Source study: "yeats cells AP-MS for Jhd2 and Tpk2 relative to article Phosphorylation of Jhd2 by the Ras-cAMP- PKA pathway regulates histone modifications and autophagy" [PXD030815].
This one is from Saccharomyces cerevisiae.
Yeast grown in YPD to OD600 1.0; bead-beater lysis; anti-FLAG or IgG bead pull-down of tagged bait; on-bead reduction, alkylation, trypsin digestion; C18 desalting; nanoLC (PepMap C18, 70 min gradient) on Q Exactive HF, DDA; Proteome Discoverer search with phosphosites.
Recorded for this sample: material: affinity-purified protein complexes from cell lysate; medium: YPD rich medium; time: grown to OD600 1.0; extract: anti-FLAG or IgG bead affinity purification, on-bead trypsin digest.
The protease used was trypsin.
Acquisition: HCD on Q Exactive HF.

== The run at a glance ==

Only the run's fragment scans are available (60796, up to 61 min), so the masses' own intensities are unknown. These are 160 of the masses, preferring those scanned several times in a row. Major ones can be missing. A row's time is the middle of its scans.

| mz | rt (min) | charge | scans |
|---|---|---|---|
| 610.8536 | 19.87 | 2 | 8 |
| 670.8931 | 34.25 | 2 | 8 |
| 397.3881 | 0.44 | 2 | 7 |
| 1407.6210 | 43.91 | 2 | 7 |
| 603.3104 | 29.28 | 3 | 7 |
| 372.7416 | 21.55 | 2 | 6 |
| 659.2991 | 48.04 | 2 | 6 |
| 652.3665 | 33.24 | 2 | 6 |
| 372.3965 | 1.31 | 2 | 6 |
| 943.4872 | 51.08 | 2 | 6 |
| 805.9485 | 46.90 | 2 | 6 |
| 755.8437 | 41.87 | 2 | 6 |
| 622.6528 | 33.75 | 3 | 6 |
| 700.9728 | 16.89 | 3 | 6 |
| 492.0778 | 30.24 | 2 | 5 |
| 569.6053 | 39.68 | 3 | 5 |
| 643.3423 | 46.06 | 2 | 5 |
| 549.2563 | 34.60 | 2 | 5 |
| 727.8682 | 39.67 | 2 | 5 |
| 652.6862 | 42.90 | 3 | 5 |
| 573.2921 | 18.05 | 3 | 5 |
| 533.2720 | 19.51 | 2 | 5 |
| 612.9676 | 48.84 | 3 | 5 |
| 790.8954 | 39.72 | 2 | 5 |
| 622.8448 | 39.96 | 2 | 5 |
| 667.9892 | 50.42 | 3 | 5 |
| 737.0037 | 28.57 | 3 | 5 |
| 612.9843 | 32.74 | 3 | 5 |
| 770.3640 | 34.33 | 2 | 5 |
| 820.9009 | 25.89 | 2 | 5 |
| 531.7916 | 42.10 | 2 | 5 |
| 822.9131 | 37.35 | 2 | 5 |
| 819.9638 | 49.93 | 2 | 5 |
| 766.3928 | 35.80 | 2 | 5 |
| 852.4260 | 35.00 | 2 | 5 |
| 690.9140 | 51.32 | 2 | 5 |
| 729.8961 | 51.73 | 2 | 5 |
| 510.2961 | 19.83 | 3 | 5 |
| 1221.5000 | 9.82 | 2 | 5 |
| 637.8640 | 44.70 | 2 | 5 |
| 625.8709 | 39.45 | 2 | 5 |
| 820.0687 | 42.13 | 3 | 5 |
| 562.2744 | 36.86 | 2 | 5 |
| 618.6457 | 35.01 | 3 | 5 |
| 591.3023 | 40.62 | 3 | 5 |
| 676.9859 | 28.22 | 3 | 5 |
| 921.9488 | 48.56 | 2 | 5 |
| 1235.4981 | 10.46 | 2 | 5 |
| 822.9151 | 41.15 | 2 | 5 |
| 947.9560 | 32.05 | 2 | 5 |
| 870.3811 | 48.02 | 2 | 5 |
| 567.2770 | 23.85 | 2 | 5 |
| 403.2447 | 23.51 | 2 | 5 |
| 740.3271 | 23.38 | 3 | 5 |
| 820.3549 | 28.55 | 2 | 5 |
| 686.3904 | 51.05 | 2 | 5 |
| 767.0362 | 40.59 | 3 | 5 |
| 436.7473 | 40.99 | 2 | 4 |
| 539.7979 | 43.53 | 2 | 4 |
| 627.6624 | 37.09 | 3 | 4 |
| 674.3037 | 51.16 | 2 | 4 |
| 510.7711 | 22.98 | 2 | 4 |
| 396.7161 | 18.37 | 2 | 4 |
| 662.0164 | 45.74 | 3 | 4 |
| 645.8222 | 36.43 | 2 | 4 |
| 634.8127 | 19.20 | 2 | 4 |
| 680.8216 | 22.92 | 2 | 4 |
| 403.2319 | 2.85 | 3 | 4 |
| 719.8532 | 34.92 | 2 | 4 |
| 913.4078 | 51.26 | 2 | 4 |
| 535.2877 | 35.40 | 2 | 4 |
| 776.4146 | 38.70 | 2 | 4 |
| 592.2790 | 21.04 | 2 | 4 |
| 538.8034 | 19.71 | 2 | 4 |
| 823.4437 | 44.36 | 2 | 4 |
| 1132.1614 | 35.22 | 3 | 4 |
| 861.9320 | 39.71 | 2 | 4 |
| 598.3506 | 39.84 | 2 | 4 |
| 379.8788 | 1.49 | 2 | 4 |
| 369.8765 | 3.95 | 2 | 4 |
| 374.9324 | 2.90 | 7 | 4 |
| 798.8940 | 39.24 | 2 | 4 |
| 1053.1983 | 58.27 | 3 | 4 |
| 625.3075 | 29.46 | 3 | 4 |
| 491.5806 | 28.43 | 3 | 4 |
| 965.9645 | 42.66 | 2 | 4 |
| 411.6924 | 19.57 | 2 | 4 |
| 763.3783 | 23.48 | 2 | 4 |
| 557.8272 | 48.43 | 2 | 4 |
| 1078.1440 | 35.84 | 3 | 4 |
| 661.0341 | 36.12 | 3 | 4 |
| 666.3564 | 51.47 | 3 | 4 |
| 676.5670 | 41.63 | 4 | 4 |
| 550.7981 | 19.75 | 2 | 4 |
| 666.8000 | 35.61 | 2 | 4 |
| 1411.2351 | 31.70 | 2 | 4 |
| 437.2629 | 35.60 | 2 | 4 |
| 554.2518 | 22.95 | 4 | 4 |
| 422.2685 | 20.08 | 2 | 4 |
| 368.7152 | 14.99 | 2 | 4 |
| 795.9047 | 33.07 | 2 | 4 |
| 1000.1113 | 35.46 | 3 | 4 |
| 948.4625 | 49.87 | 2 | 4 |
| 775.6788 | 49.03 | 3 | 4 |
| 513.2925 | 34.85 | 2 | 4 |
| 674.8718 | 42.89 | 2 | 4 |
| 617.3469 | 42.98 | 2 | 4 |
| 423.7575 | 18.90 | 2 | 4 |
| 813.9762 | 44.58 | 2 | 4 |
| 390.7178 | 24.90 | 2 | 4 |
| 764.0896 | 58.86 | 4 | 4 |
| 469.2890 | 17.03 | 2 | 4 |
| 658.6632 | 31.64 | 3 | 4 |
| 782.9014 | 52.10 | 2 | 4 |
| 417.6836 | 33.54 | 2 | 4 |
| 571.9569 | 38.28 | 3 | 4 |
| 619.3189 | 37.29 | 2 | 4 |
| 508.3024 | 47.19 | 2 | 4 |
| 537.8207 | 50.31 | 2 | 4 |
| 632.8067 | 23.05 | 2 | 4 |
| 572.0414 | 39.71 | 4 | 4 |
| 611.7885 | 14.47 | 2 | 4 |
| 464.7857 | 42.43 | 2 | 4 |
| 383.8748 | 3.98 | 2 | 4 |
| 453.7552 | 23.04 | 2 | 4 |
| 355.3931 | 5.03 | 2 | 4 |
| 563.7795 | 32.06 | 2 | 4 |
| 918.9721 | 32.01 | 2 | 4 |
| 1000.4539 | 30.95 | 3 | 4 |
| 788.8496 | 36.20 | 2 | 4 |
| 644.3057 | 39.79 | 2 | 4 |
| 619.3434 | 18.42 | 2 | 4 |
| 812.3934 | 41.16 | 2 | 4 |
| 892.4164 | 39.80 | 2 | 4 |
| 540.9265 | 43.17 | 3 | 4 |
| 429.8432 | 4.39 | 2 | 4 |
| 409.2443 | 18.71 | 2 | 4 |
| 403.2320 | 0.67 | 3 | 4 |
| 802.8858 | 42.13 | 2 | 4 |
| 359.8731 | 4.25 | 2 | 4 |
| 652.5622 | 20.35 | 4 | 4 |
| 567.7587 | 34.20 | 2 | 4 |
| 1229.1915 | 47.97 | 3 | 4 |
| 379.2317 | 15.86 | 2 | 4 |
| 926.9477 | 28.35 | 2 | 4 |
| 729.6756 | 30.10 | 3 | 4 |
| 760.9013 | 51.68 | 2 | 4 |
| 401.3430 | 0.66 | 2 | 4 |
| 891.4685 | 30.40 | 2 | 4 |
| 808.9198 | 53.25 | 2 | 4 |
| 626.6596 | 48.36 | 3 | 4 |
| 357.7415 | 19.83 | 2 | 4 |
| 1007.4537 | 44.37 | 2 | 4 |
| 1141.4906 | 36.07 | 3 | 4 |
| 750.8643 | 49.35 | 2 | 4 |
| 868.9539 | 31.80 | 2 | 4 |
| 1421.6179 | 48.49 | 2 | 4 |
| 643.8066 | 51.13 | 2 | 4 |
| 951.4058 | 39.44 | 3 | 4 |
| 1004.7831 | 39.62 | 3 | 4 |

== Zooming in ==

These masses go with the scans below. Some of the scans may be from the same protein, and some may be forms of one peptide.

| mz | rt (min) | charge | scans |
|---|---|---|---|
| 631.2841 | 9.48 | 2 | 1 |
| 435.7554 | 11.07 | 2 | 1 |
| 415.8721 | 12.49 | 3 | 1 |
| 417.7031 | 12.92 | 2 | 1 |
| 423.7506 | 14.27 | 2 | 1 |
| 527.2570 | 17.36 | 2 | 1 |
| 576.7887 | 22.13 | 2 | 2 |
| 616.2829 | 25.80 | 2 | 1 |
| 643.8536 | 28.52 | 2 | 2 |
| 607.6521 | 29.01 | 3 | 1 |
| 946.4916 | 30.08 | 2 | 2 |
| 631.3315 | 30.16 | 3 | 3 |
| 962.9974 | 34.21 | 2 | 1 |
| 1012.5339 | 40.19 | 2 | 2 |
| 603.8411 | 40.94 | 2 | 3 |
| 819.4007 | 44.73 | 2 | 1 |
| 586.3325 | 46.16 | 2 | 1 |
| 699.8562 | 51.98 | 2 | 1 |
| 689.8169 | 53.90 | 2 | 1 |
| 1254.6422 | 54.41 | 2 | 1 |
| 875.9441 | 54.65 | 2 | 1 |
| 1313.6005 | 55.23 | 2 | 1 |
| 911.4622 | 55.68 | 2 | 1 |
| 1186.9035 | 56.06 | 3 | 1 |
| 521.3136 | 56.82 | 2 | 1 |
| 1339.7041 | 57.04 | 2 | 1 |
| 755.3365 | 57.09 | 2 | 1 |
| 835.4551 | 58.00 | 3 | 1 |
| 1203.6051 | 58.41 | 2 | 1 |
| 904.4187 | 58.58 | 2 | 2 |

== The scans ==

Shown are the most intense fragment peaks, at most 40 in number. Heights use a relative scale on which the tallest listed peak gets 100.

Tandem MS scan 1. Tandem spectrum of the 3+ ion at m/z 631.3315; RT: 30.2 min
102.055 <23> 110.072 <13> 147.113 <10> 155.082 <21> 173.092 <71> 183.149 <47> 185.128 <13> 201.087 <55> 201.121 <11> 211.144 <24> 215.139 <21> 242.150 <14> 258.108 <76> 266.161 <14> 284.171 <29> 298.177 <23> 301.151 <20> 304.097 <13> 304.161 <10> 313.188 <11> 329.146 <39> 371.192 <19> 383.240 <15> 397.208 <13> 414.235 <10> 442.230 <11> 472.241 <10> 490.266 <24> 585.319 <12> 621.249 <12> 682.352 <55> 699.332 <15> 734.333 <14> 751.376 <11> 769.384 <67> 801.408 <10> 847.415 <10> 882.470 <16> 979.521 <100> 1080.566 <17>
Putative peptide: AEGAIAADLTPISPSDVHK
Reliability: 99%
Could also be: n/a
Peak identities: 102.055 [E immonium]; 110.072 [H immonium]; 147.113 [y1]; 173.092 [a2]; 183.149 [int(PI-CO)]; 185.128 [int(AI)]; 201.087 [b2]; 201.121 [int(IS)]; 211.144 [int(PI)]; 215.139 [int(LT)]; 242.150 [int(GAI)]; 258.108 [b3]; 266.161 [y2-H2O]; 284.171 [y2]; 298.177 [int(PIS)]; 301.151 [a4]; 313.188 [int(GAIA)]; 329.146 [b4]; 371.192 [int(EGAI)]; 383.240 [y3]; 414.235 [a5]; 442.230 [b5]; 490.266 [y9(2+)]; 682.352 [y6]; 699.332 [b8]; 751.376 [y7-H2O]; 769.384 [y7]; 882.470 [y8]; 979.521 [y9]; 1080.566 [y10]

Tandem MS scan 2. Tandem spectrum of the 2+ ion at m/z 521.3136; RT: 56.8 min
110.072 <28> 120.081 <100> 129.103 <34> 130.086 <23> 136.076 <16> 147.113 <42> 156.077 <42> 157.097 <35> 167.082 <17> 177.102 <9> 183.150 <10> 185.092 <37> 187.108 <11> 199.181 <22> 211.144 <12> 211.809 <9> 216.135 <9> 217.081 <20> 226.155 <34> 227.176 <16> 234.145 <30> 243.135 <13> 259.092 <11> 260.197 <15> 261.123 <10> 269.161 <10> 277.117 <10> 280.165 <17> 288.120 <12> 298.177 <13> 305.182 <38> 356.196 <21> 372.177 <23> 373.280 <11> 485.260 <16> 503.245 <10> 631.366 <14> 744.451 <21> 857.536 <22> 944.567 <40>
Putative peptide: PSLIEELLK
Reliability: 99%
Could also be: n/a
Peak identities: 129.103 [y1-H2O]; 130.086 [y1-NH3]; 147.113 [y1]; 157.097 [a2]; 167.082 [b2-H2O]; 185.092 [b2]; 260.197 [y2]; 280.165 [b3-H2O]; 298.177 [b3]; 372.177 [int(IEE)]; 373.280 [y3]; 485.260 [int(LIEE)]; 631.366 [y5]; 744.451 [y6]; 857.536 [y7]; 944.567 [y8]

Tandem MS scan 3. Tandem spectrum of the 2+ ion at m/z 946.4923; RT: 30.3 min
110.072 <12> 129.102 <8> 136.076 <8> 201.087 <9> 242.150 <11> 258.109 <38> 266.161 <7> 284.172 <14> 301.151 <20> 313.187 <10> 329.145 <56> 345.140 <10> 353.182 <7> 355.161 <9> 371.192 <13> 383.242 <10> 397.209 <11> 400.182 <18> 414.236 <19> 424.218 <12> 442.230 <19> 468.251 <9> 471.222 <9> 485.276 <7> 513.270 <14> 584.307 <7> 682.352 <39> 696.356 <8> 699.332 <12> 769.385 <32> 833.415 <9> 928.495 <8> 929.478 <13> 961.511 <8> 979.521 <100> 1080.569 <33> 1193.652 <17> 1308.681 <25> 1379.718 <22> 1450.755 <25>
Same neutral mass as scan 1, at another charge and at about the same time. The peaks in common include scan 1's b5, b8, y2, y3, y6, y7, y9 and y10.
Putative peptide: AEGAIAADLTPISPSDVHK
Reliability: 99%
Could also be: n/a
Peak identities: 110.072 [H immonium]; 129.102 [y1-H2O]; 201.087 [b2]; 242.150 [int(GAI)]; 258.109 [b3]; 266.161 [y2-H2O]; 284.172 [y2]; 301.151 [a4]; 313.187 [int(GAIA)]; 329.145 [b4]; 371.192 [int(EGAI)]; 383.242 [y3]; 414.236 [a5]; 424.218 [b5-H2O]; 442.230 [b5]; 485.276 [a6]; 513.270 [b6]; 584.307 [b7]; 682.352 [y6]; 699.332 [b8]; 769.385 [y7]; 961.511 [y9-H2O]; 979.521 [y9]; 1080.569 [y10]; 1193.652 [y11]; 1308.681 [y12]; 1379.718 [y13]; 1450.755 [y14]

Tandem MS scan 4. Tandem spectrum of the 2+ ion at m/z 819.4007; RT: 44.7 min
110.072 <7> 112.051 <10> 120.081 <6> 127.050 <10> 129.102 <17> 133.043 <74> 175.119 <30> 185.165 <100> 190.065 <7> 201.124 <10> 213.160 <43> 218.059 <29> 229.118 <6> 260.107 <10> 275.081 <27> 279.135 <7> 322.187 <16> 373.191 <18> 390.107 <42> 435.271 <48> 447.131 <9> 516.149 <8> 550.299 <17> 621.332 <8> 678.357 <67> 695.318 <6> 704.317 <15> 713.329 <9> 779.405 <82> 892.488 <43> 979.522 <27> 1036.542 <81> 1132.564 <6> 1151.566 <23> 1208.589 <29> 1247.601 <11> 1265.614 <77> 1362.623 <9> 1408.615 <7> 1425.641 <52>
Putative peptide: IVC[+57.0215]GGDGSLTGADLFR
Reliability: 99%
Could also be: n/a
Peak identities: 120.081 [F immonium]; 133.043 [C(cam) immonium]; 175.119 [y1]; 185.165 [a2]; 190.065 [int(C[+57.0215]G-CO)]; 201.124 [int(SL)]; 213.160 [b2]; 218.059 [int(C[+57.0215]G)]; 229.118 [int(DL)]; 260.107 [int(VC[+57.0215])]; 275.081 [int(C[+57.0215]GG)]; 322.187 [y2]; 373.191 [b3]; 390.107 [int(C[+57.0215]GGD)]; 435.271 [y3]; 550.299 [y4]; 621.332 [y5]; 678.357 [y6]; 704.317 [y14-H2O(2+)]; 713.329 [y14(2+)]; 779.405 [y7]; 892.488 [y8]; 979.522 [y9]; 1036.542 [y10]; 1151.566 [y11]; 1208.589 [y12]; 1247.601 [y13-H2O]; 1265.614 [y13]; 1408.615 [y14-NH3]; 1425.641 [y14]

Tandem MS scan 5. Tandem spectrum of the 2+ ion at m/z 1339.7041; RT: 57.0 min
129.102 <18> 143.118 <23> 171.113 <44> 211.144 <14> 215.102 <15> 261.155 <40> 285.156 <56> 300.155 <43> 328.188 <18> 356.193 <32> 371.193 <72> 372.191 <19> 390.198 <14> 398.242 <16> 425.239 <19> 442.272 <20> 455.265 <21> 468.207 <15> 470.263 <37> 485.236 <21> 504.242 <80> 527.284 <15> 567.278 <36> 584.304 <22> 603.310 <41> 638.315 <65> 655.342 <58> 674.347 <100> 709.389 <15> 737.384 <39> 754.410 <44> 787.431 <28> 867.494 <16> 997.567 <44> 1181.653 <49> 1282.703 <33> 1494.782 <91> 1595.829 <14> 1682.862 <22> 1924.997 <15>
Putative peptide: GLEAVNAVLESTPDTPSPLIAVNENK
Reliability: 99%
Could also be: n/a
Peak identities: 129.102 [y1-H2O]; 143.118 [a2]; 171.113 [b2]; 211.144 [int(PL)]; 261.155 [y2]; 285.156 [int(AVN)]; 300.155 [b3]; 356.193 [int(AVNA)]; 371.193 [b4]; 372.191 [y3-H2O]; 390.198 [y3]; 398.242 [int(NAVL)]; 470.263 [b5]; 504.242 [y4]; 567.278 [b6-NH3]; 584.304 [b6]; 603.310 [y5]; 638.315 [b7-NH3]; 655.342 [b7]; 674.347 [y6]; 737.384 [b8-NH3]; 754.410 [b8]; 787.431 [y7]; 867.494 [b9]; 997.567 [y9]; 1181.653 [y11]; 1282.703 [y12]; 1494.782 [y14]; 1595.829 [y15]; 1682.862 [y16]; 1924.997 [y18]

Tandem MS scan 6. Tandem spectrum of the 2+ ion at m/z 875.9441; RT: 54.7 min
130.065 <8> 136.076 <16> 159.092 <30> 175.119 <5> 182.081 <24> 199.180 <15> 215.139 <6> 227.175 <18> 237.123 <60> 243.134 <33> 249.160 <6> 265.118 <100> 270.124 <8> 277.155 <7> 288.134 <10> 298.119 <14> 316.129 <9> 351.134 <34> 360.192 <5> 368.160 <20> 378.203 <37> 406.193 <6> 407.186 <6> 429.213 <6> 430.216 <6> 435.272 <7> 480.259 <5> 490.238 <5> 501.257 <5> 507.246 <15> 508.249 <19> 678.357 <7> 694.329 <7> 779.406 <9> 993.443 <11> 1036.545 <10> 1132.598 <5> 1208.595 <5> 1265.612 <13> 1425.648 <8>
Compared with scan 4, this peptide measures about 113.09 Da heavier. Shared peaks include scan 4's y1, y3, y6, y7, y10, y12, y13 and y14.
Putative peptide: LIVC[+57.0215]GGDGSLTGADLFR
Reliability: 99%
Could also be: n/a
Peak identities: 175.119 [y1]; 199.180 [a2]; 227.175 [b2]; 435.272 [y3]; 678.357 [y6]; 779.406 [y7]; 1036.545 [y10]; 1208.595 [y12]; 1265.612 [y13]; 1425.648 [y14]

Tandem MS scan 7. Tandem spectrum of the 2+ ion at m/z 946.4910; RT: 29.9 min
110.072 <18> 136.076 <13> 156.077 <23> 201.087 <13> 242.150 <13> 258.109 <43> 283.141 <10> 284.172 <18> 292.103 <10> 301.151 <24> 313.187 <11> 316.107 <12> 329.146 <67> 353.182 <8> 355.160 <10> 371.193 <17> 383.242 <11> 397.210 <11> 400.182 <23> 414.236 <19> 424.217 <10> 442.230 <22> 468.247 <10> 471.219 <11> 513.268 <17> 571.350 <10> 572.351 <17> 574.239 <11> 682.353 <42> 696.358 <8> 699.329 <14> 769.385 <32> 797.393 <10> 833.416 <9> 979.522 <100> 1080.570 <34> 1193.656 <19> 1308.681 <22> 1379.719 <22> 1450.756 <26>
The same precursor as scan 3 and at about the same time. Shared peaks include that scan's y6, y7, y9, y10, y11, y12, y13 and y14.
Putative peptide: AEGAIAADLTPISPSDVHK
Reliability: 99%
Could also be: n/a
Peak identities: 110.072 [H immonium]; 201.087 [b2]; 242.150 [int(GAI)]; 258.109 [b3]; 284.172 [y2]; 301.151 [a4]; 313.187 [int(GAIA)]; 329.146 [b4]; 371.193 [int(EGAI)]; 383.242 [y3]; 414.236 [a5]; 424.217 [b5-H2O]; 442.230 [b5]; 513.268 [b6]; 682.353 [y6]; 699.329 [b8]; 769.385 [y7]; 979.522 [y9]; 1080.570 [y10]; 1193.656 [y11]; 1308.681 [y12]; 1379.719 [y13]; 1450.756 [y14]

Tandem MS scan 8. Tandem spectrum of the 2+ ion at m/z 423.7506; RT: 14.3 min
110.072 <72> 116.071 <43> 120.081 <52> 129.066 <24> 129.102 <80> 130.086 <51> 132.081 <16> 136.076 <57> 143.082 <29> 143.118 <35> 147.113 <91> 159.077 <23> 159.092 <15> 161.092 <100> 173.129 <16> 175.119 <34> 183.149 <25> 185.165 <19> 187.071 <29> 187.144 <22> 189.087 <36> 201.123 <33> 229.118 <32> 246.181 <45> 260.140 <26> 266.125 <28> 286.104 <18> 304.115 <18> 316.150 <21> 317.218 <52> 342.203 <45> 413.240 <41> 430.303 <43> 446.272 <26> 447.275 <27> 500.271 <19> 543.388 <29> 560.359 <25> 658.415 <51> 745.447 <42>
Putative peptide: TSDILAVK
Reliability: 99%
Could also be: n/a
Peak identities: 129.102 [y1-H2O]; 130.086 [y1-NH3]; 147.113 [y1]; 161.092 [a2]; 189.087 [b2]; 246.181 [y2]; 286.104 [b3-H2O]; 304.115 [b3]; 316.150 [int(SDI)]; 317.218 [y3]; 342.203 [int(DIL)]; 413.240 [int(DILA)]; 430.303 [y4]; 543.388 [y5]; 658.415 [y6]; 745.447 [y7]

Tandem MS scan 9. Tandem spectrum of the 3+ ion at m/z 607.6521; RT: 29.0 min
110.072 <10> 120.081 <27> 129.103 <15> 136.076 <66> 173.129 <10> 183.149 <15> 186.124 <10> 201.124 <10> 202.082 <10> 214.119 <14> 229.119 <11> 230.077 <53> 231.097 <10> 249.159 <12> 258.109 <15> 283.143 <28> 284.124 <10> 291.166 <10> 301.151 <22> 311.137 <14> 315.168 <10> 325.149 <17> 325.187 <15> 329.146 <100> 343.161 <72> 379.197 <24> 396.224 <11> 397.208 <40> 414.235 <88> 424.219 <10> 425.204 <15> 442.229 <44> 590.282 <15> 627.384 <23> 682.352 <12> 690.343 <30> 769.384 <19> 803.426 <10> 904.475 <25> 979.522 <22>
Against scan 7, the neutral mass is about 71.03 Da lighter. Recurring here: that scan's y6, y7 and y9. Shifted by that mass: that scan's b4 to 258.109 (b3 here), b6 to 442.229 (b5 here).
Putative peptide: EGAIAADLTPISPSDVHK
Reliability: 85%
Could also be: n/a
Peak identities: 110.072 [H immonium]; 129.103 [y1-H2O]; 258.109 [b3]; 414.235 [a5]; 424.219 [b5-H2O]; 442.229 [b5]; 682.352 [y6]; 769.384 [y7]; 979.522 [y9]

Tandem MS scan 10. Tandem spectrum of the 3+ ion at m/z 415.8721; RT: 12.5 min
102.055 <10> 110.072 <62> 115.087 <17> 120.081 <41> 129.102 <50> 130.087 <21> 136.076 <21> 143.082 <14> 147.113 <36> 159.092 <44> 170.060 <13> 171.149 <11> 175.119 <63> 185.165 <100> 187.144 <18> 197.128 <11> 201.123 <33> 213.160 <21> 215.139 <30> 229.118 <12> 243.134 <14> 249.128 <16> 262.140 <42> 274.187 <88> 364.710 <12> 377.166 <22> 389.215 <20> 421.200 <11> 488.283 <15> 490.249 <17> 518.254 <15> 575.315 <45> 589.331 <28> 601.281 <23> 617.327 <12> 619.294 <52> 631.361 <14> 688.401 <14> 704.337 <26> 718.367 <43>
Putative peptide: KEFHWEDVR
Reliability: 99%
Could also be: n/a
Peak identities: 102.055 [E immonium]; 110.072 [H immonium]; 120.081 [F immonium]; 159.092 [W immonium]; 175.119 [y1]; 274.187 [y2]; 389.215 [y3]; 421.200 [y6(2+)]; 518.254 [y4]; 704.337 [y5]

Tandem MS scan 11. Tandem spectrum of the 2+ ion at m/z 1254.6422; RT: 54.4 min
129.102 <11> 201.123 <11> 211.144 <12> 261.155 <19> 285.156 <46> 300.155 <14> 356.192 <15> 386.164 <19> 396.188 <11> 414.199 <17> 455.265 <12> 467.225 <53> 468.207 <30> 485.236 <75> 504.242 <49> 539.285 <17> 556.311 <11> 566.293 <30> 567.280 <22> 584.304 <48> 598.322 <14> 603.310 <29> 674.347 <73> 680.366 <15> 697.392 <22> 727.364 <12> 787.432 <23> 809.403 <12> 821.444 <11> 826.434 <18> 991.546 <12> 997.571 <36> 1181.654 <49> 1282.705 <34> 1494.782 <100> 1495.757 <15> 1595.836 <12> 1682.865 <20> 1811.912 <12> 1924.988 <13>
Relative to scan 5, this peptide measures about 170.12 Da lighter. Shared peaks include scan 5's y7, y9, y11, y12, y14, y15, y16 and y18.
Putative peptide: EAVNAVLESTPDTPSPLIAVNENK
Reliability: 99%
Could also be: n/a
Peak identities: 129.102 [y1-H2O]; 211.144 [int(PL)]; 261.155 [y2]; 285.156 [int(AVN)]; 300.155 [b3]; 356.192 [int(AVNA)]; 396.188 [b4-H2O]; 414.199 [b4]; 467.225 [b5-H2O]; 468.207 [b5-NH3]; 485.236 [b5]; 504.242 [y4]; 556.311 [a6]; 566.293 [b6-H2O]; 567.280 [b6-NH3]; 584.304 [b6]; 603.310 [y5]; 674.347 [y6]; 680.366 [b7-NH3]; 697.392 [b7]; 787.432 [y7]; 809.403 [b8-NH3]; 826.434 [b8]; 997.571 [y9]; 1181.654 [y11]; 1282.705 [y12]; 1494.782 [y14]; 1595.836 [y15]; 1682.865 [y16]; 1811.912 [y17]; 1924.988 [y18]

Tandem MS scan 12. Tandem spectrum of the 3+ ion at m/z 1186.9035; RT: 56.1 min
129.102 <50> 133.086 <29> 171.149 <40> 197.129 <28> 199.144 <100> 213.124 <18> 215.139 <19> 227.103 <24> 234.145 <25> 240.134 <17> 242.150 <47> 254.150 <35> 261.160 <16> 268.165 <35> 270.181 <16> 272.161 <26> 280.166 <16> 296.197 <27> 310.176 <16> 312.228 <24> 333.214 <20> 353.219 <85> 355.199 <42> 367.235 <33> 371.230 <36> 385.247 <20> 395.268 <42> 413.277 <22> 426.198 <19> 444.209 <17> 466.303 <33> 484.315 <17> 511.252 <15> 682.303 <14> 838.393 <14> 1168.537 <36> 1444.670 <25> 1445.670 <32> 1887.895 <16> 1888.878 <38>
Putative peptide: AGIATSADYIFIPEKPATSSEWQDQMC[+57.0215]DIVSK
Reliability: 60%
Could also be: n/a
Peak identities: 129.102 [y1-H2O]; 215.139 [y4-NH3(2+)]; 234.145 [y2]; 242.150 [b3]; 272.161 [y5-H2O(2+)]; 333.214 [y3]; 1168.537 [y20(2+)]

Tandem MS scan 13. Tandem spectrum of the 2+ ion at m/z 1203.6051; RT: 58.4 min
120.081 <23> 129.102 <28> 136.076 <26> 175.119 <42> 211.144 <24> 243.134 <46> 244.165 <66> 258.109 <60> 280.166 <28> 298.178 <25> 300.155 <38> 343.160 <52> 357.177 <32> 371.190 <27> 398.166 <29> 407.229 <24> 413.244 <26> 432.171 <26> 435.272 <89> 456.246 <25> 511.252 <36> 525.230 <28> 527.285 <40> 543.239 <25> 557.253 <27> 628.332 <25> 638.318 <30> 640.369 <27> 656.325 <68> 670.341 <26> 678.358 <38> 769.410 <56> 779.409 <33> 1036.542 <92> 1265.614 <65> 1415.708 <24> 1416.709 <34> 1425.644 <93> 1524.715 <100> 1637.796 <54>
Relative to scan 6, the neutral mass is about 655.32 Da heavier. Recurring here: scan 6's y1, y3, y6, y7, y10, y13 and y14.
Putative peptide: IEAGVDALIVC[+57.0215]GGDGSLTGADLFR
Reliability: 99%
Could also be: n/a
Peak identities: 120.081 [F immonium]; 175.119 [y1]; 243.134 [b2]; 258.109 [int(EAG)]; 300.155 [int(DAL)]; 343.160 [int(AGVD)]; 357.177 [int(EAGV)]; 371.190 [b4]; 435.272 [y3]; 628.332 [a7]; 638.318 [b7-H2O]; 656.325 [b7]; 678.358 [y6]; 769.410 [b8]; 779.409 [y7]; 1036.542 [y10]; 1265.614 [y13]; 1425.644 [y14]; 1524.715 [y15]; 1637.796 [y16]

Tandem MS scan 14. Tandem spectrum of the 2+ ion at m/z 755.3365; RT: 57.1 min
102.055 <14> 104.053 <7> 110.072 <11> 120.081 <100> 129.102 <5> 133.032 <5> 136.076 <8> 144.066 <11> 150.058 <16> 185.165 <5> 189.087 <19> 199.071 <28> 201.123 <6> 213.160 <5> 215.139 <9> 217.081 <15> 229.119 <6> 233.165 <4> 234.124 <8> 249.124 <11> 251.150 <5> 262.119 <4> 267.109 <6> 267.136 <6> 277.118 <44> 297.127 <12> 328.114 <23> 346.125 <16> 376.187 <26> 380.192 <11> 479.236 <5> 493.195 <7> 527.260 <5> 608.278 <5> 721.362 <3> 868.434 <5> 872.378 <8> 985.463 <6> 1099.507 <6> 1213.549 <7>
Putative peptide: DTEFIEHLNNFM
Reliability: 99%
Could also be: n/a
Peak identities: 102.055 [E immonium]; 104.053 [M immonium]; 110.072 [H immonium]; 120.081 [F immonium]; 150.058 [y1]; 189.087 [a2]; 199.071 [b2-H2O]; 217.081 [b2]; 234.124 [int(NF-CO)]; 249.124 [int(EF-CO)]; 251.150 [int(HL)]; 262.119 [int(NF)]; 267.109 [int(EH)]; 277.118 [int(EF)]; 297.127 [y2]; 328.114 [b3-H2O]; 346.125 [b3]; 380.192 [int(IEH)]; 479.236 [int(HLNN)]; 493.195 [b4]; 527.260 [int(FIEH)]; 872.378 [b7]; 985.463 [b8]; 1099.507 [b9]; 1213.549 [b10]

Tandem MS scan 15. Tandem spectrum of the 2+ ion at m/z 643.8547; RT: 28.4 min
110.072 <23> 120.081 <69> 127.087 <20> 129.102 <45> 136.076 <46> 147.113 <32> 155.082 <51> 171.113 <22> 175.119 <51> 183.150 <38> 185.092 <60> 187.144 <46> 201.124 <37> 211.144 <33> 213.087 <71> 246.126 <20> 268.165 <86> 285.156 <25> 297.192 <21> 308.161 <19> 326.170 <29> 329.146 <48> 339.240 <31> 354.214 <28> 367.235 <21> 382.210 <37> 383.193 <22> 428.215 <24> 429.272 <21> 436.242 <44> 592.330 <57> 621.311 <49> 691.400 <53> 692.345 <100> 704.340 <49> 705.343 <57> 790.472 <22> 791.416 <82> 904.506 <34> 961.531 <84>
Putative peptide: DPLGNVVGVTSTK
Reliability: 90%
Could also be: n/a
Peak identities: 129.102 [y1-H2O]; 147.113 [y1]; 185.092 [a2]; 213.087 [b2]; 268.165 [int(PLG)]; 285.156 [int(LGN)]; 308.161 [b3-H2O]; 326.170 [b3]; 382.210 [int(PLGN)]; 383.193 [b4]; 436.242 [y4]; 592.330 [y6]; 691.400 [y7]; 790.472 [y8]; 904.506 [y9]; 961.531 [y10]

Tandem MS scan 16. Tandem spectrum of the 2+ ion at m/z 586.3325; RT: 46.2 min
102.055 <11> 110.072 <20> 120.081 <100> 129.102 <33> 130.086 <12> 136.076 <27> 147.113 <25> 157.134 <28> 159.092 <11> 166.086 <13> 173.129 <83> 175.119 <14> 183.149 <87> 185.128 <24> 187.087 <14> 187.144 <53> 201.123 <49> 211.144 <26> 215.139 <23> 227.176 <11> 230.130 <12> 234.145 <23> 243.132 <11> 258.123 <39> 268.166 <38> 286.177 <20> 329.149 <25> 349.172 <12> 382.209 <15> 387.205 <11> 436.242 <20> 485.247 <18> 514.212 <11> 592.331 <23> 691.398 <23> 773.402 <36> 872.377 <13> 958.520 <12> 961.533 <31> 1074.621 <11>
Compared with scan 15, the neutral mass is about 115.04 Da lighter. Recurring here: that scan's y1, y4, y6, y7 and y10.
Putative peptide: PLGNVVGVTSTK
Reliability: 90%
Could also be: n/a
Peak identities: 129.102 [y1-H2O]; 130.086 [y1-NH3]; 147.113 [y1]; 183.149 [a2]; 211.144 [b2]; 268.166 [b3]; 382.209 [b4]; 436.242 [y4]; 592.331 [y6]; 691.398 [y7]; 961.533 [y10]; 1074.621 [y11]

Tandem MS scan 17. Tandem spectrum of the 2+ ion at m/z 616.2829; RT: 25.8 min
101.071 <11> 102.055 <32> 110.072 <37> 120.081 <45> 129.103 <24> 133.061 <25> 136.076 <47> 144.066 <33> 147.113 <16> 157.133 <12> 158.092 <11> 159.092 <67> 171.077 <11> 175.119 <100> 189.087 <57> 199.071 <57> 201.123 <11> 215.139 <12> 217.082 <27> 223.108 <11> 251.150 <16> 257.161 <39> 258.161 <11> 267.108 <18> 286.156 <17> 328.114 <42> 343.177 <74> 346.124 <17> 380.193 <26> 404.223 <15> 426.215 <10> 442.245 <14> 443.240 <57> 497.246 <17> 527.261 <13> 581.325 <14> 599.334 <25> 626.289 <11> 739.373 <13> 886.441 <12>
Putative peptide: DTEFIEHLNN
Reliability: 99%
Could also be: n/a
Peak identities: 102.055 [E immonium]; 110.072 [H immonium]; 120.081 [F immonium]; 133.061 [y1]; 189.087 [a2]; 199.071 [b2-H2O]; 217.082 [b2]; 328.114 [b3-H2O]; 346.124 [b3]; 380.193 [int(IEH)]; 497.246 [y4]; 527.261 [int(FIEH)]; 626.289 [y5]; 739.373 [y6]; 886.441 [y7]

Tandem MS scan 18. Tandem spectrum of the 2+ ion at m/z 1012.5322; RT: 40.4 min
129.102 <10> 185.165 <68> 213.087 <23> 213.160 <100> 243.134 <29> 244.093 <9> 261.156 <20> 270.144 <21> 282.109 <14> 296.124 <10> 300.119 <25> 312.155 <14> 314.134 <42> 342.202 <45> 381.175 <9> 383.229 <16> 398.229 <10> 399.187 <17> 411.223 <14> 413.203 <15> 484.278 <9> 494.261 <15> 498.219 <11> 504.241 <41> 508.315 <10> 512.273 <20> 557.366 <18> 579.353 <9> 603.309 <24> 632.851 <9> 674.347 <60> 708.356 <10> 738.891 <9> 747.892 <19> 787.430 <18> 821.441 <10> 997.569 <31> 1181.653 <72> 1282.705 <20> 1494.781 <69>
Relative to scan 11, the neutral mass is about 484.22 Da lighter. Recurring here: scan 11's y4, y5, y6, y7, y9, y11, y12 and y14.
Putative peptide: VLESTPDTPSPLIAVNENK
Reliability: 99%
Could also be: n/a
Peak identities: 129.102 [y1-H2O]; 185.165 [a2]; 213.087 [int(PD)]; 213.160 [b2]; 243.134 [int(LE)]; 244.093 [int(NE)]; 261.156 [y2]; 296.124 [int(TPD-H2O)]; 314.134 [int(TPD)]; 342.202 [b3]; 411.223 [b4-H2O]; 498.219 [int(PDTPS)]; 504.241 [y4]; 508.315 [int(PSPLI)]; 512.273 [b5-H2O]; 579.353 [int(PSPLIA)]; 603.309 [y5]; 632.851 [y12-H2O(2+)]; 674.347 [y6]; 738.891 [y14-H2O(2+)]; 747.892 [y14(2+)]; 787.430 [y7]; 997.569 [y9]; 1181.653 [y11]; 1282.705 [y12]; 1494.781 [y14]

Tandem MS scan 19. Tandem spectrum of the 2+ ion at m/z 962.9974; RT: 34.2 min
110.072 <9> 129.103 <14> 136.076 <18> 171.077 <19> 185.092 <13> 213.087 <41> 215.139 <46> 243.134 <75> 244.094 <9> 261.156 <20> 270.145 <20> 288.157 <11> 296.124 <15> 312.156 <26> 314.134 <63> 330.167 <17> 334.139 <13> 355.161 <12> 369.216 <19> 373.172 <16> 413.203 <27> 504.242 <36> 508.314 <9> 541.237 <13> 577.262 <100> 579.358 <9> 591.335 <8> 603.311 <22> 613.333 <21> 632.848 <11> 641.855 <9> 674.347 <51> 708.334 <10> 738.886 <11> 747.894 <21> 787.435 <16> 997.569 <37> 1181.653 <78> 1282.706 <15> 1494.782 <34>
Compared with scan 18, this peptide measures about 99.07 Da lighter. Shared peaks include scan 18's y5, y6, y7, y9, y11, y12, y14 and y14(2+). Shifted by that mass: scan 18's b3 to 243.134 (b2 here).
Putative peptide: LESTPDTPSPLIAVNENK
Reliability: 99%
Could also be: n/a
Peak identities: 129.103 [y1-H2O]; 185.092 [int(PS)]; 213.087 [int(PD)]; 215.139 [a2]; 243.134 [b2]; 244.094 [int(NE)]; 261.156 [y2]; 296.124 [int(TPD-H2O)]; 312.156 [b3-H2O]; 314.134 [int(TPD)]; 330.167 [b3]; 373.172 [y3-NH3]; 413.203 [b4-H2O]; 504.242 [y4]; 508.314 [int(PSPLI)]; 591.335 [y11(2+)]; 603.311 [y5]; 632.848 [y12-H2O(2+)]; 641.855 [y12(2+)]; 674.347 [y6]; 738.886 [y14-H2O(2+)]; 747.894 [y14(2+)]; 787.435 [y7]; 997.569 [y9]; 1181.653 [y11]; 1282.706 [y12]; 1494.782 [y14]

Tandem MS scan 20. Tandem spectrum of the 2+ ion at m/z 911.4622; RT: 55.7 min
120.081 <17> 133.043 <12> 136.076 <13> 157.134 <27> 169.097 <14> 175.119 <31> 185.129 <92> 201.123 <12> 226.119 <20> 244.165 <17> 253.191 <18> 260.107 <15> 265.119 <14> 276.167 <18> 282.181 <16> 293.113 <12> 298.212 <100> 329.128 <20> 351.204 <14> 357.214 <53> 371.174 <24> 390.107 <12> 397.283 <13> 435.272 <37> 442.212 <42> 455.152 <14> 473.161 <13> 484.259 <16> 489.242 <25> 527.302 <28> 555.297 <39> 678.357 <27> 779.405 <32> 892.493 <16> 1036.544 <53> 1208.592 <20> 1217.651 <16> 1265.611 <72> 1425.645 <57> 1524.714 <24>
Relative to scan 6, the neutral mass is about 71.04 Da heavier. Recurring here: scan 6's y1, y3, y6, y7, y10, y12, y13 and y14. Moved by the same mass: scan 6's b2 to 298.212 (b3 here).
Putative peptide: ALIVC[+57.0215]GGDGSLTGADLFR
Reliability: 99%
Could also be: n/a
Peak identities: 120.081 [F immonium]; 133.043 [C(cam) immonium]; 157.134 [a2]; 175.119 [y1]; 185.129 [b2]; 201.123 [int(SL)]; 260.107 [int(VC[+57.0215])]; 298.212 [b3]; 390.107 [int(C[+57.0215]GGD)]; 397.283 [b4]; 435.272 [y3]; 678.357 [y6]; 779.405 [y7]; 892.493 [y8]; 1036.544 [y10]; 1208.592 [y12]; 1265.611 [y13]; 1425.645 [y14]; 1524.714 [y15]

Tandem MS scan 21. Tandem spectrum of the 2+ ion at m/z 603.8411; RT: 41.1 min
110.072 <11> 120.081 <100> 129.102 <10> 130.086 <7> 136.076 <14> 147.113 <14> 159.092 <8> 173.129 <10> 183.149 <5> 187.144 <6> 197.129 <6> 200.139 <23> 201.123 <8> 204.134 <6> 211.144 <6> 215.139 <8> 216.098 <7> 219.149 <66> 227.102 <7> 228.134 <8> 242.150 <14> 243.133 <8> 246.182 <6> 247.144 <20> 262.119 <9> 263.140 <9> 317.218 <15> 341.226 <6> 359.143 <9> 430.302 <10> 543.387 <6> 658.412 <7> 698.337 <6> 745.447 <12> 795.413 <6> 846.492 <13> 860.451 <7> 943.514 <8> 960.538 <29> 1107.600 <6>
Against scan 8, this peptide measures about 360.18 Da heavier. The peaks in common include that scan's y1, y2, y3, y4, y5, y6 and y7.
Putative peptide: VFNTSDILAVK
Reliability: 99%
Could also be: n/a
Peak identities: 120.081 [F immonium]; 129.102 [y1-H2O]; 130.086 [y1-NH3]; 147.113 [y1]; 216.098 [int(NT)]; 219.149 [a2]; 246.182 [y2]; 247.144 [b2]; 262.119 [int(FN)]; 317.218 [y3]; 430.302 [y4]; 543.387 [y5]; 658.412 [y6]; 745.447 [y7]; 846.492 [y8]; 943.514 [y9-NH3]; 960.538 [y9]; 1107.600 [y10]

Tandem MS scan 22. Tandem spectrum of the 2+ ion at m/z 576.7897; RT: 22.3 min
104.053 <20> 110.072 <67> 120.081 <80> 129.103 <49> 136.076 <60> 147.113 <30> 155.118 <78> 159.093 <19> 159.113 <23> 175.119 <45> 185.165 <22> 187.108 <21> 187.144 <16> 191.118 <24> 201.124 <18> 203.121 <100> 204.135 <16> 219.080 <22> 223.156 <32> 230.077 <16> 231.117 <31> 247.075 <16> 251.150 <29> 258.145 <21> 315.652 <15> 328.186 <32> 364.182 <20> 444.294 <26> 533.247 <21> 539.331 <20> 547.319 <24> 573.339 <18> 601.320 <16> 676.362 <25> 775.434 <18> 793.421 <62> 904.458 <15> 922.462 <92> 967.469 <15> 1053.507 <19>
Putative peptide: VMEGYEGLVR
Reliability: 99%
Could also be: n/a
Peak identities: 104.053 [M immonium]; 136.076 [Y immonium]; 175.119 [y1]; 203.121 [a2]; 231.117 [b2]; 444.294 [y4]; 573.339 [y5]; 793.421 [y7]; 904.458 [y8-H2O]; 922.462 [y8]; 1053.507 [y9]

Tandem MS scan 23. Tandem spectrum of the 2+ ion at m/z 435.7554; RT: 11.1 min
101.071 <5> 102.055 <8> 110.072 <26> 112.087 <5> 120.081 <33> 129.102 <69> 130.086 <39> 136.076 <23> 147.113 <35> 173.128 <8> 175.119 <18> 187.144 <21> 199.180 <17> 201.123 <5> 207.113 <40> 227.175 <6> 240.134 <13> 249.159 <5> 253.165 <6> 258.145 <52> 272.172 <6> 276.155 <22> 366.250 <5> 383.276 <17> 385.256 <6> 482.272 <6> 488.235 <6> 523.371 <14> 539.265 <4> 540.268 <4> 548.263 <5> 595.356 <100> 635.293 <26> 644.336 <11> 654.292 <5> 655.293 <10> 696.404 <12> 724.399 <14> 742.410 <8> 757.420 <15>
Putative peptide: LLRPDEK
Reliability: 98%
Could also be: n/a
Peak identities: 102.055 [E immonium]; 112.087 [R-NH3 immonium]; 129.102 [y1-H2O]; 130.086 [y1-NH3]; 147.113 [y1]; 199.180 [a2]; 227.175 [b2]; 258.145 [y2-H2O]; 276.155 [y2]; 366.250 [b3-NH3]; 383.276 [b3]; 482.272 [int(LRPD)]; 488.235 [y4]; 595.356 [b5]; 644.336 [y5]; 696.404 [a6]; 724.399 [b6]; 757.420 [y6]

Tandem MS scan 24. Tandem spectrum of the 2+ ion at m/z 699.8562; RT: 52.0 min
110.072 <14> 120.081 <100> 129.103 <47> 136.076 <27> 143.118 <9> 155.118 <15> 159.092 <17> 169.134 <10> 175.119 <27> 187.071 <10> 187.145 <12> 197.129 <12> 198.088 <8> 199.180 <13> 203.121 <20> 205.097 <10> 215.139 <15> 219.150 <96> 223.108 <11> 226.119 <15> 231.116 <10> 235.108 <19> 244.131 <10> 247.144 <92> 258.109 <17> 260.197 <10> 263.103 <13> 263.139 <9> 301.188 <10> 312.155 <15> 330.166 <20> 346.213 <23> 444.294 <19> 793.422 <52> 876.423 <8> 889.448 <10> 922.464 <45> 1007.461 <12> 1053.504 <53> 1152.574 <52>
Against scan 22, this peptide measures about 246.13 Da heavier. Shared peaks include that scan's y1, y4, y7, y8 and y9.
Putative peptide: FVVMEGYEGLVR
Reliability: 99%
Could also be: n/a
Peak identities: 120.081 [F immonium]; 136.076 [Y immonium]; 175.119 [y1]; 187.071 [int(EG)]; 203.121 [int(VM-CO)]; 219.150 [a2]; 231.116 [int(VM)]; 247.144 [b2]; 346.213 [b3]; 444.294 [y4]; 793.422 [y7]; 922.464 [y8]; 1053.504 [y9]; 1152.574 [y10]

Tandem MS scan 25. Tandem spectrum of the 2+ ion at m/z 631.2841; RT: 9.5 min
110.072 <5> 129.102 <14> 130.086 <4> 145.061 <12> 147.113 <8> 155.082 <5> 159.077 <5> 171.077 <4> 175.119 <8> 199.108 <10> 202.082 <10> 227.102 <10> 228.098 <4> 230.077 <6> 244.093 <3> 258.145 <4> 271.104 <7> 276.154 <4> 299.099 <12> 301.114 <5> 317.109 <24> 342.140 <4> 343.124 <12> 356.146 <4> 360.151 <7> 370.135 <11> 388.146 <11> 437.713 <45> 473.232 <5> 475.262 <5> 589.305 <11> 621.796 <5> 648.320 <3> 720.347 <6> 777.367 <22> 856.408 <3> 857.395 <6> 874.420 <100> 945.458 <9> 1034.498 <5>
Putative peptide: SGGDAPGMNSNVR
Reliability: 99%
Could also be: n/a
Peak identities: 145.061 [b2]; 155.082 [int(PG)]; 175.119 [y1]; 202.082 [b3]; 230.077 [int(GGD)]; 244.093 [int(GDA)]; 299.099 [b4-H2O]; 301.114 [int(GGDA)]; 317.109 [b4]; 360.151 [a5]; 370.135 [b5-H2O]; 388.146 [b5]; 437.713 [y8(2+)]; 473.232 [y9(2+)]; 475.262 [y4]; 589.305 [y5]; 720.347 [y6]; 777.367 [y7]; 856.408 [y8-H2O]; 857.395 [y8-NH3]; 874.420 [y8]; 945.458 [y9]

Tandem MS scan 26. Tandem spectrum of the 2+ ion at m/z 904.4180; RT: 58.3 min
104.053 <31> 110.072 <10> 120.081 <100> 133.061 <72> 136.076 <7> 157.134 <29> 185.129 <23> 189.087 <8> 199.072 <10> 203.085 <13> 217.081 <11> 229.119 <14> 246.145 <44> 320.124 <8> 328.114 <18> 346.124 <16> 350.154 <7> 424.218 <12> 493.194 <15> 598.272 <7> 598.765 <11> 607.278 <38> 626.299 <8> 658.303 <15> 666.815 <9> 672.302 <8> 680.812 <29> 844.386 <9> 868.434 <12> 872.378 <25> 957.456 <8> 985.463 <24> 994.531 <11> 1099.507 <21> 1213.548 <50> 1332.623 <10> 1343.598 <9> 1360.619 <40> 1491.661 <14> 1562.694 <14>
Against scan 14, the neutral mass is about 298.16 Da heavier. Shared peaks include scan 14's b2, b3, b4, b7, b8, b9 and b10.
Putative peptide: DTEFIEHLNNFMAIN
Reliability: 99%
Could also be: n/a
Peak identities: 104.053 [M immonium]; 110.072 [H immonium]; 120.081 [F immonium]; 133.061 [y1]; 157.134 [int(AI-CO)]; 185.129 [int(AI)]; 189.087 [a2]; 199.072 [b2-H2O]; 203.085 [int(MA)]; 217.081 [b2]; 229.119 [y2-NH3]; 246.145 [y2]; 328.114 [b3-H2O]; 346.124 [b3]; 350.154 [int(FMA)]; 493.194 [b4]; 598.272 [b10-H2O(2+)]; 598.765 [b10-NH3(2+)]; 607.278 [b10(2+)]; 672.302 [b11-NH3(2+)]; 680.812 [b11(2+)]; 844.386 [a7]; 872.378 [b7]; 985.463 [b8]; 1099.507 [b9]; 1213.548 [b10]; 1332.623 [a11]; 1343.598 [b11-NH3]; 1360.619 [b11]; 1491.661 [b12]; 1562.694 [b13]

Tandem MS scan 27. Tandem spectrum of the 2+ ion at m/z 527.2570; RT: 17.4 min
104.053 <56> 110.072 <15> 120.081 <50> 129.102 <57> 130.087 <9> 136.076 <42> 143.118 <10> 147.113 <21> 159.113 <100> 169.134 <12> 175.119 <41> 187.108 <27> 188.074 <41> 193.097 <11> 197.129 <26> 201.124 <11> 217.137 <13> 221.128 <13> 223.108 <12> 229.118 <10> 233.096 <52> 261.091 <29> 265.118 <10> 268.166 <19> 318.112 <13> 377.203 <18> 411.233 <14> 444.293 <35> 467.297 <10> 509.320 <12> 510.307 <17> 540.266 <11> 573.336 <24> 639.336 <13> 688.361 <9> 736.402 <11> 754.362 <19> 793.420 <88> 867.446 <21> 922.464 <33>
Relative to scan 22, the neutral mass is about 99.07 Da lighter. The peaks in common include that scan's y1, y4, y5, y7 and y8.
Putative peptide: MEGYEGLVR
Reliability: 99%
Could also be: n/a
Peak identities: 104.053 [M immonium]; 136.076 [Y immonium]; 175.119 [y1]; 233.096 [a2]; 261.091 [b2]; 318.112 [b3]; 444.293 [y4]; 573.336 [y5]; 736.402 [y6]; 793.420 [y7]; 922.464 [y8]

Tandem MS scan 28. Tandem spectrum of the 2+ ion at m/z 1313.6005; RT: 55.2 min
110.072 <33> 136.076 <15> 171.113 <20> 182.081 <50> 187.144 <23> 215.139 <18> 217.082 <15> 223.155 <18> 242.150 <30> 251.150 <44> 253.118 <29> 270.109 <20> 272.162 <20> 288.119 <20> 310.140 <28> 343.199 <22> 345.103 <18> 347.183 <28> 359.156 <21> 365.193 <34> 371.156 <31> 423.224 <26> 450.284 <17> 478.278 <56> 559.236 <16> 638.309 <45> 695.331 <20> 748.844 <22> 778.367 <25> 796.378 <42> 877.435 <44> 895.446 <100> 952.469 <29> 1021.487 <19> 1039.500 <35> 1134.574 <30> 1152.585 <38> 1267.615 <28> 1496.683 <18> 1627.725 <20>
Putative peptide: HLNIC[+57.0215]GTVGSIDNDMSTTDATIGAY
Reliability: 90%
Could also be: n/a
Peak identities: 110.072 [H immonium]; 136.076 [Y immonium]; 171.113 [int(IG)]; 182.081 [y1]; 187.144 [int(TI-CO)]; 215.139 [int(TI)]; 217.082 [int(TD)]; 223.155 [a2]; 242.150 [int(IGA)]; 251.150 [b2]; 253.118 [y2]; 270.109 [int(TDA-H2O)]; 272.162 [int(TIG)]; 288.119 [int(TDA)]; 310.140 [y3]; 343.199 [int(ATIG)]; 345.103 [int(DND)]; 347.183 [b3-H2O]; 365.193 [b3]; 423.224 [y4]; 450.284 [a4]; 478.278 [b4]; 638.309 [b5]; 695.331 [b6]; 748.844 [b14(2+)]; 778.367 [b7-H2O]; 796.378 [b7]; 877.435 [b8-H2O]; 895.446 [b8]; 952.469 [b9]; 1021.487 [b10-H2O]; 1039.500 [b10]; 1134.574 [b11-H2O]; 1152.585 [b11]; 1267.615 [b12]; 1496.683 [b14]; 1627.725 [b15]

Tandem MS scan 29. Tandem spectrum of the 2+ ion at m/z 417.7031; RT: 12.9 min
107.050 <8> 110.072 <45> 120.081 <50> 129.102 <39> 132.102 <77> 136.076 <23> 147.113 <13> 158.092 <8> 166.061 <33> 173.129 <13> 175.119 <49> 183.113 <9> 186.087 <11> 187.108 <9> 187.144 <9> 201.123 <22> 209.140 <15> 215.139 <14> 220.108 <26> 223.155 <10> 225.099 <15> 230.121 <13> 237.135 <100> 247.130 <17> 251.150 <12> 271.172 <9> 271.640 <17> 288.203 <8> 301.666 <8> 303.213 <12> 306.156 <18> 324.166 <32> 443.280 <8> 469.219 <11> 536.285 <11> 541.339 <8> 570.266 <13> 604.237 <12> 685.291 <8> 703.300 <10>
Putative peptide: VHSYTDL
Reliability: 95%
Could also be: n/a
Peak identities: 110.072 [H immonium]; 132.102 [y1]; 136.076 [Y immonium]; 209.140 [a2]; 225.099 [int(HS)]; 237.135 [b2]; 247.130 [y2]; 306.156 [b3-H2O]; 324.166 [b3]; 469.219 [b4-H2O]; 570.266 [b5-H2O]; 685.291 [b6-H2O]; 703.300 [b6]

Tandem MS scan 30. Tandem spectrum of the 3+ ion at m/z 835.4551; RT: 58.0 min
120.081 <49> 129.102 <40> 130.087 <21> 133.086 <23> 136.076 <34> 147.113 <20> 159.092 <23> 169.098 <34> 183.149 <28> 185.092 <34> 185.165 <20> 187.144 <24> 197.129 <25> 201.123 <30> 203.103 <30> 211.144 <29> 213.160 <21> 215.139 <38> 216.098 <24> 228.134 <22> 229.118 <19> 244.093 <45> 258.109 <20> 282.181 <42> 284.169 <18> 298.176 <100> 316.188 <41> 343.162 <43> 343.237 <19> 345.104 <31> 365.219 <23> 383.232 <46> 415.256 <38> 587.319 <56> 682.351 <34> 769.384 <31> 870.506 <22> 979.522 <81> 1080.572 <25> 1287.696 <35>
Against scan 1, the neutral mass is about 612.37 Da heavier. The peaks in common include that scan's y1, y2, y6, y7, y9 and y10.
Putative peptide: TTIVVVAEGAIAADLTPISPSDVHK
Reliability: 90%
Could also be: n/a
Peak identities: 129.102 [y1-H2O]; 130.087 [y1-NH3]; 147.113 [y1]; 185.092 [b2-H2O]; 203.103 [b2]; 258.109 [int(AEG)]; 284.169 [y2]; 298.176 [b3-H2O]; 316.188 [b3]; 415.256 [b4]; 682.351 [y6]; 769.384 [y7]; 979.522 [y9]; 1080.572 [y10]

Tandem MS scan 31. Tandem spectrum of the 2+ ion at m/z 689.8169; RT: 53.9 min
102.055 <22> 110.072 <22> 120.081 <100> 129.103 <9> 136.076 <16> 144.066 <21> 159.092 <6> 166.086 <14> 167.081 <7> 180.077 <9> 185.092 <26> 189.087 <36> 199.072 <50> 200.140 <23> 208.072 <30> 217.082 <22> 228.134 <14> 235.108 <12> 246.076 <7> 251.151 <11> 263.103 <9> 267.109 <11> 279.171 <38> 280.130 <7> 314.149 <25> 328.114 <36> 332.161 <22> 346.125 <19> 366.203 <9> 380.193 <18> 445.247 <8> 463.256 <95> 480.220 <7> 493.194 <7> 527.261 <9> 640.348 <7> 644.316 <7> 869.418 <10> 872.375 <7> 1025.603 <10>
Relative to scan 14, this peptide measures about 131.04 Da lighter. The peaks in common include scan 14's b2, b3, b4 and b7. Shifted by that mass: that scan's y2 to 166.086 (y1 here).
Putative peptide: DTEFIEHLNNF
Reliability: 99%
Could also be: n/a
Peak identities: 102.055 [E immonium]; 110.072 [H immonium]; 120.081 [F immonium]; 166.086 [y1]; 189.087 [a2]; 199.072 [b2-H2O]; 200.140 [int(LN-CO)]; 217.082 [b2]; 228.134 [int(LN)]; 251.151 [int(HL)]; 263.103 [y2-NH3]; 267.109 [int(EH)]; 280.130 [y2]; 314.149 [y5-NH3(2+)]; 328.114 [b3-H2O]; 346.125 [b3]; 380.193 [int(IEH)]; 493.194 [b4]; 527.261 [int(FIEH)]; 644.316 [y5]; 869.418 [y7-NH3]; 872.375 [b7]

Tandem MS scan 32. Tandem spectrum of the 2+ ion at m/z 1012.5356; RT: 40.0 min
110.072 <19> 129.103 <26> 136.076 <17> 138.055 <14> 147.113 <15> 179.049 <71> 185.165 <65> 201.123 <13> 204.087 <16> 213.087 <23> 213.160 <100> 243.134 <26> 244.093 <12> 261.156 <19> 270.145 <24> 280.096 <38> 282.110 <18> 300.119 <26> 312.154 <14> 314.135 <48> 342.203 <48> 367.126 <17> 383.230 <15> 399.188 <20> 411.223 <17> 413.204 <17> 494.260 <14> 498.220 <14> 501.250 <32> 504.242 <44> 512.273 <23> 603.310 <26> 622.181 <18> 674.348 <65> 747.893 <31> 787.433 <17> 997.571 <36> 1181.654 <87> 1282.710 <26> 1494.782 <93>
Same precursor as scan 18 and at about the same time. Shared peaks include scan 18's y5, y6, y7, y9, y11, y12, y14 and y14(2+).
Putative peptide: VLESTPDTPSPLIAVNENK
Reliability: 99%
Could also be: n/a
Peak identities: 129.103 [y1-H2O]; 147.113 [y1]; 185.165 [a2]; 213.087 [int(PD)]; 213.160 [b2]; 243.134 [int(LE)]; 244.093 [int(NE)]; 261.156 [y2]; 314.135 [int(TPD)]; 342.203 [b3]; 411.223 [b4-H2O]; 498.220 [int(PDTPS)]; 504.242 [y4]; 512.273 [b5-H2O]; 603.310 [y5]; 674.348 [y6]; 747.893 [y14(2+)]; 787.433 [y7]; 997.571 [y9]; 1181.654 [y11]; 1282.710 [y12]; 1494.782 [y14]

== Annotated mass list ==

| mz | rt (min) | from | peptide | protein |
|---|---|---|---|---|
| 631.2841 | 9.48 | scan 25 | SGGDAPGMNSNVR | PFK2 |
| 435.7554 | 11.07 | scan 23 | LLRPDEK | PFK2 |
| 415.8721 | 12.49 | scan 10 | KEFHWEDVR | PFK2 |
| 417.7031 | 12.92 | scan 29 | VHSYTDL | PFK2 |
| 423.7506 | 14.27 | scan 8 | TSDILAVK | PFK2 |
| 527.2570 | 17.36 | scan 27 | MEGYEGLVR | PFK2 |
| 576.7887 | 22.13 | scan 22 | VMEGYEGLVR | PFK2 |
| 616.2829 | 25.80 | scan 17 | DTEFIEHLNN | PFK2 |
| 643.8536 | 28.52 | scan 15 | DPLGNVVGVTSTK | PFK2 |
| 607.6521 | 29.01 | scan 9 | EGAIAADLTPISPSDVHK | PFK2 |
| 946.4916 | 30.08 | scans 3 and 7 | AEGAIAADLTPISPSDVHK | PFK2 |
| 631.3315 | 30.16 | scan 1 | AEGAIAADLTPISPSDVHK | PFK2 |
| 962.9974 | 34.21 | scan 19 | LESTPDTPSPLIAVNENK | PFK2 |
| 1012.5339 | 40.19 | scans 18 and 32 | VLESTPDTPSPLIAVNENK | PFK2 |
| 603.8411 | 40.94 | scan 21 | VFNTSDILAVK | PFK2 |
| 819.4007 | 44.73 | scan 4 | IVC[+57.0215]GGDGSLTGADLFR | PFK2 |
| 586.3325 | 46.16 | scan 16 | PLGNVVGVTSTK | PFK2 |
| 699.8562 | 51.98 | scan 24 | FVVMEGYEGLVR | PFK2 |
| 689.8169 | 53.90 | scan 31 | DTEFIEHLNNF | PFK2 |
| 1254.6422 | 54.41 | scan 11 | EAVNAVLESTPDTPSPLIAVNENK | PFK2 |
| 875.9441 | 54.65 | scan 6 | LIVC[+57.0215]GGDGSLTGADLFR | PFK2 |
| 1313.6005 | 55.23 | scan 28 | HLNIC[+57.0215]GTVGSIDNDMSTTDATIGAY | PFK2 |
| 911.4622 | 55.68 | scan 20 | ALIVC[+57.0215]GGDGSLTGADLFR | PFK2 |
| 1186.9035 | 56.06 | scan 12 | AGIATSADYIFIPEKPATSSEWQDQMC[+57.0215]DIVSK (uncertain) | PFK2, if the peptide is right |
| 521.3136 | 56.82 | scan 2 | PSLIEELLK | PFK2 |
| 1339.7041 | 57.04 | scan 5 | GLEAVNAVLESTPDTPSPLIAVNENK | PFK2 |
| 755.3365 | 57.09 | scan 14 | DTEFIEHLNNFM | PFK2 |
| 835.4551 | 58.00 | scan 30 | TTIVVVAEGAIAADLTPISPSDVHK | PFK2 |
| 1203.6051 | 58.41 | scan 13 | IEAGVDALIVC[+57.0215]GGDGSLTGADLFR | PFK2 |
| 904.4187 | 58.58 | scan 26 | DTEFIEHLNNFMAIN | PFK2 |

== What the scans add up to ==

- Scans 1, 2, 3, 4, 5, 6, 7, 8, 9, 10, 11, 13, 14, 15, 16, 17, 18, 19, 20, 21, 22, 23, 24, 25, 26, 27, 28, 29, 30, 31 and 32: 28 peptides of ATP-dependent 6-phosphofructokinase subunit beta (PFK2, P16862). These scans cover residues 60-66, 96-106, 132-144, 169-175, 204-216, 230-241, 248-256, 288-311, 315-323, 337-361, 440-464, 500-525 and 558-572 of its 959 residues. Scan 12 may belong here too.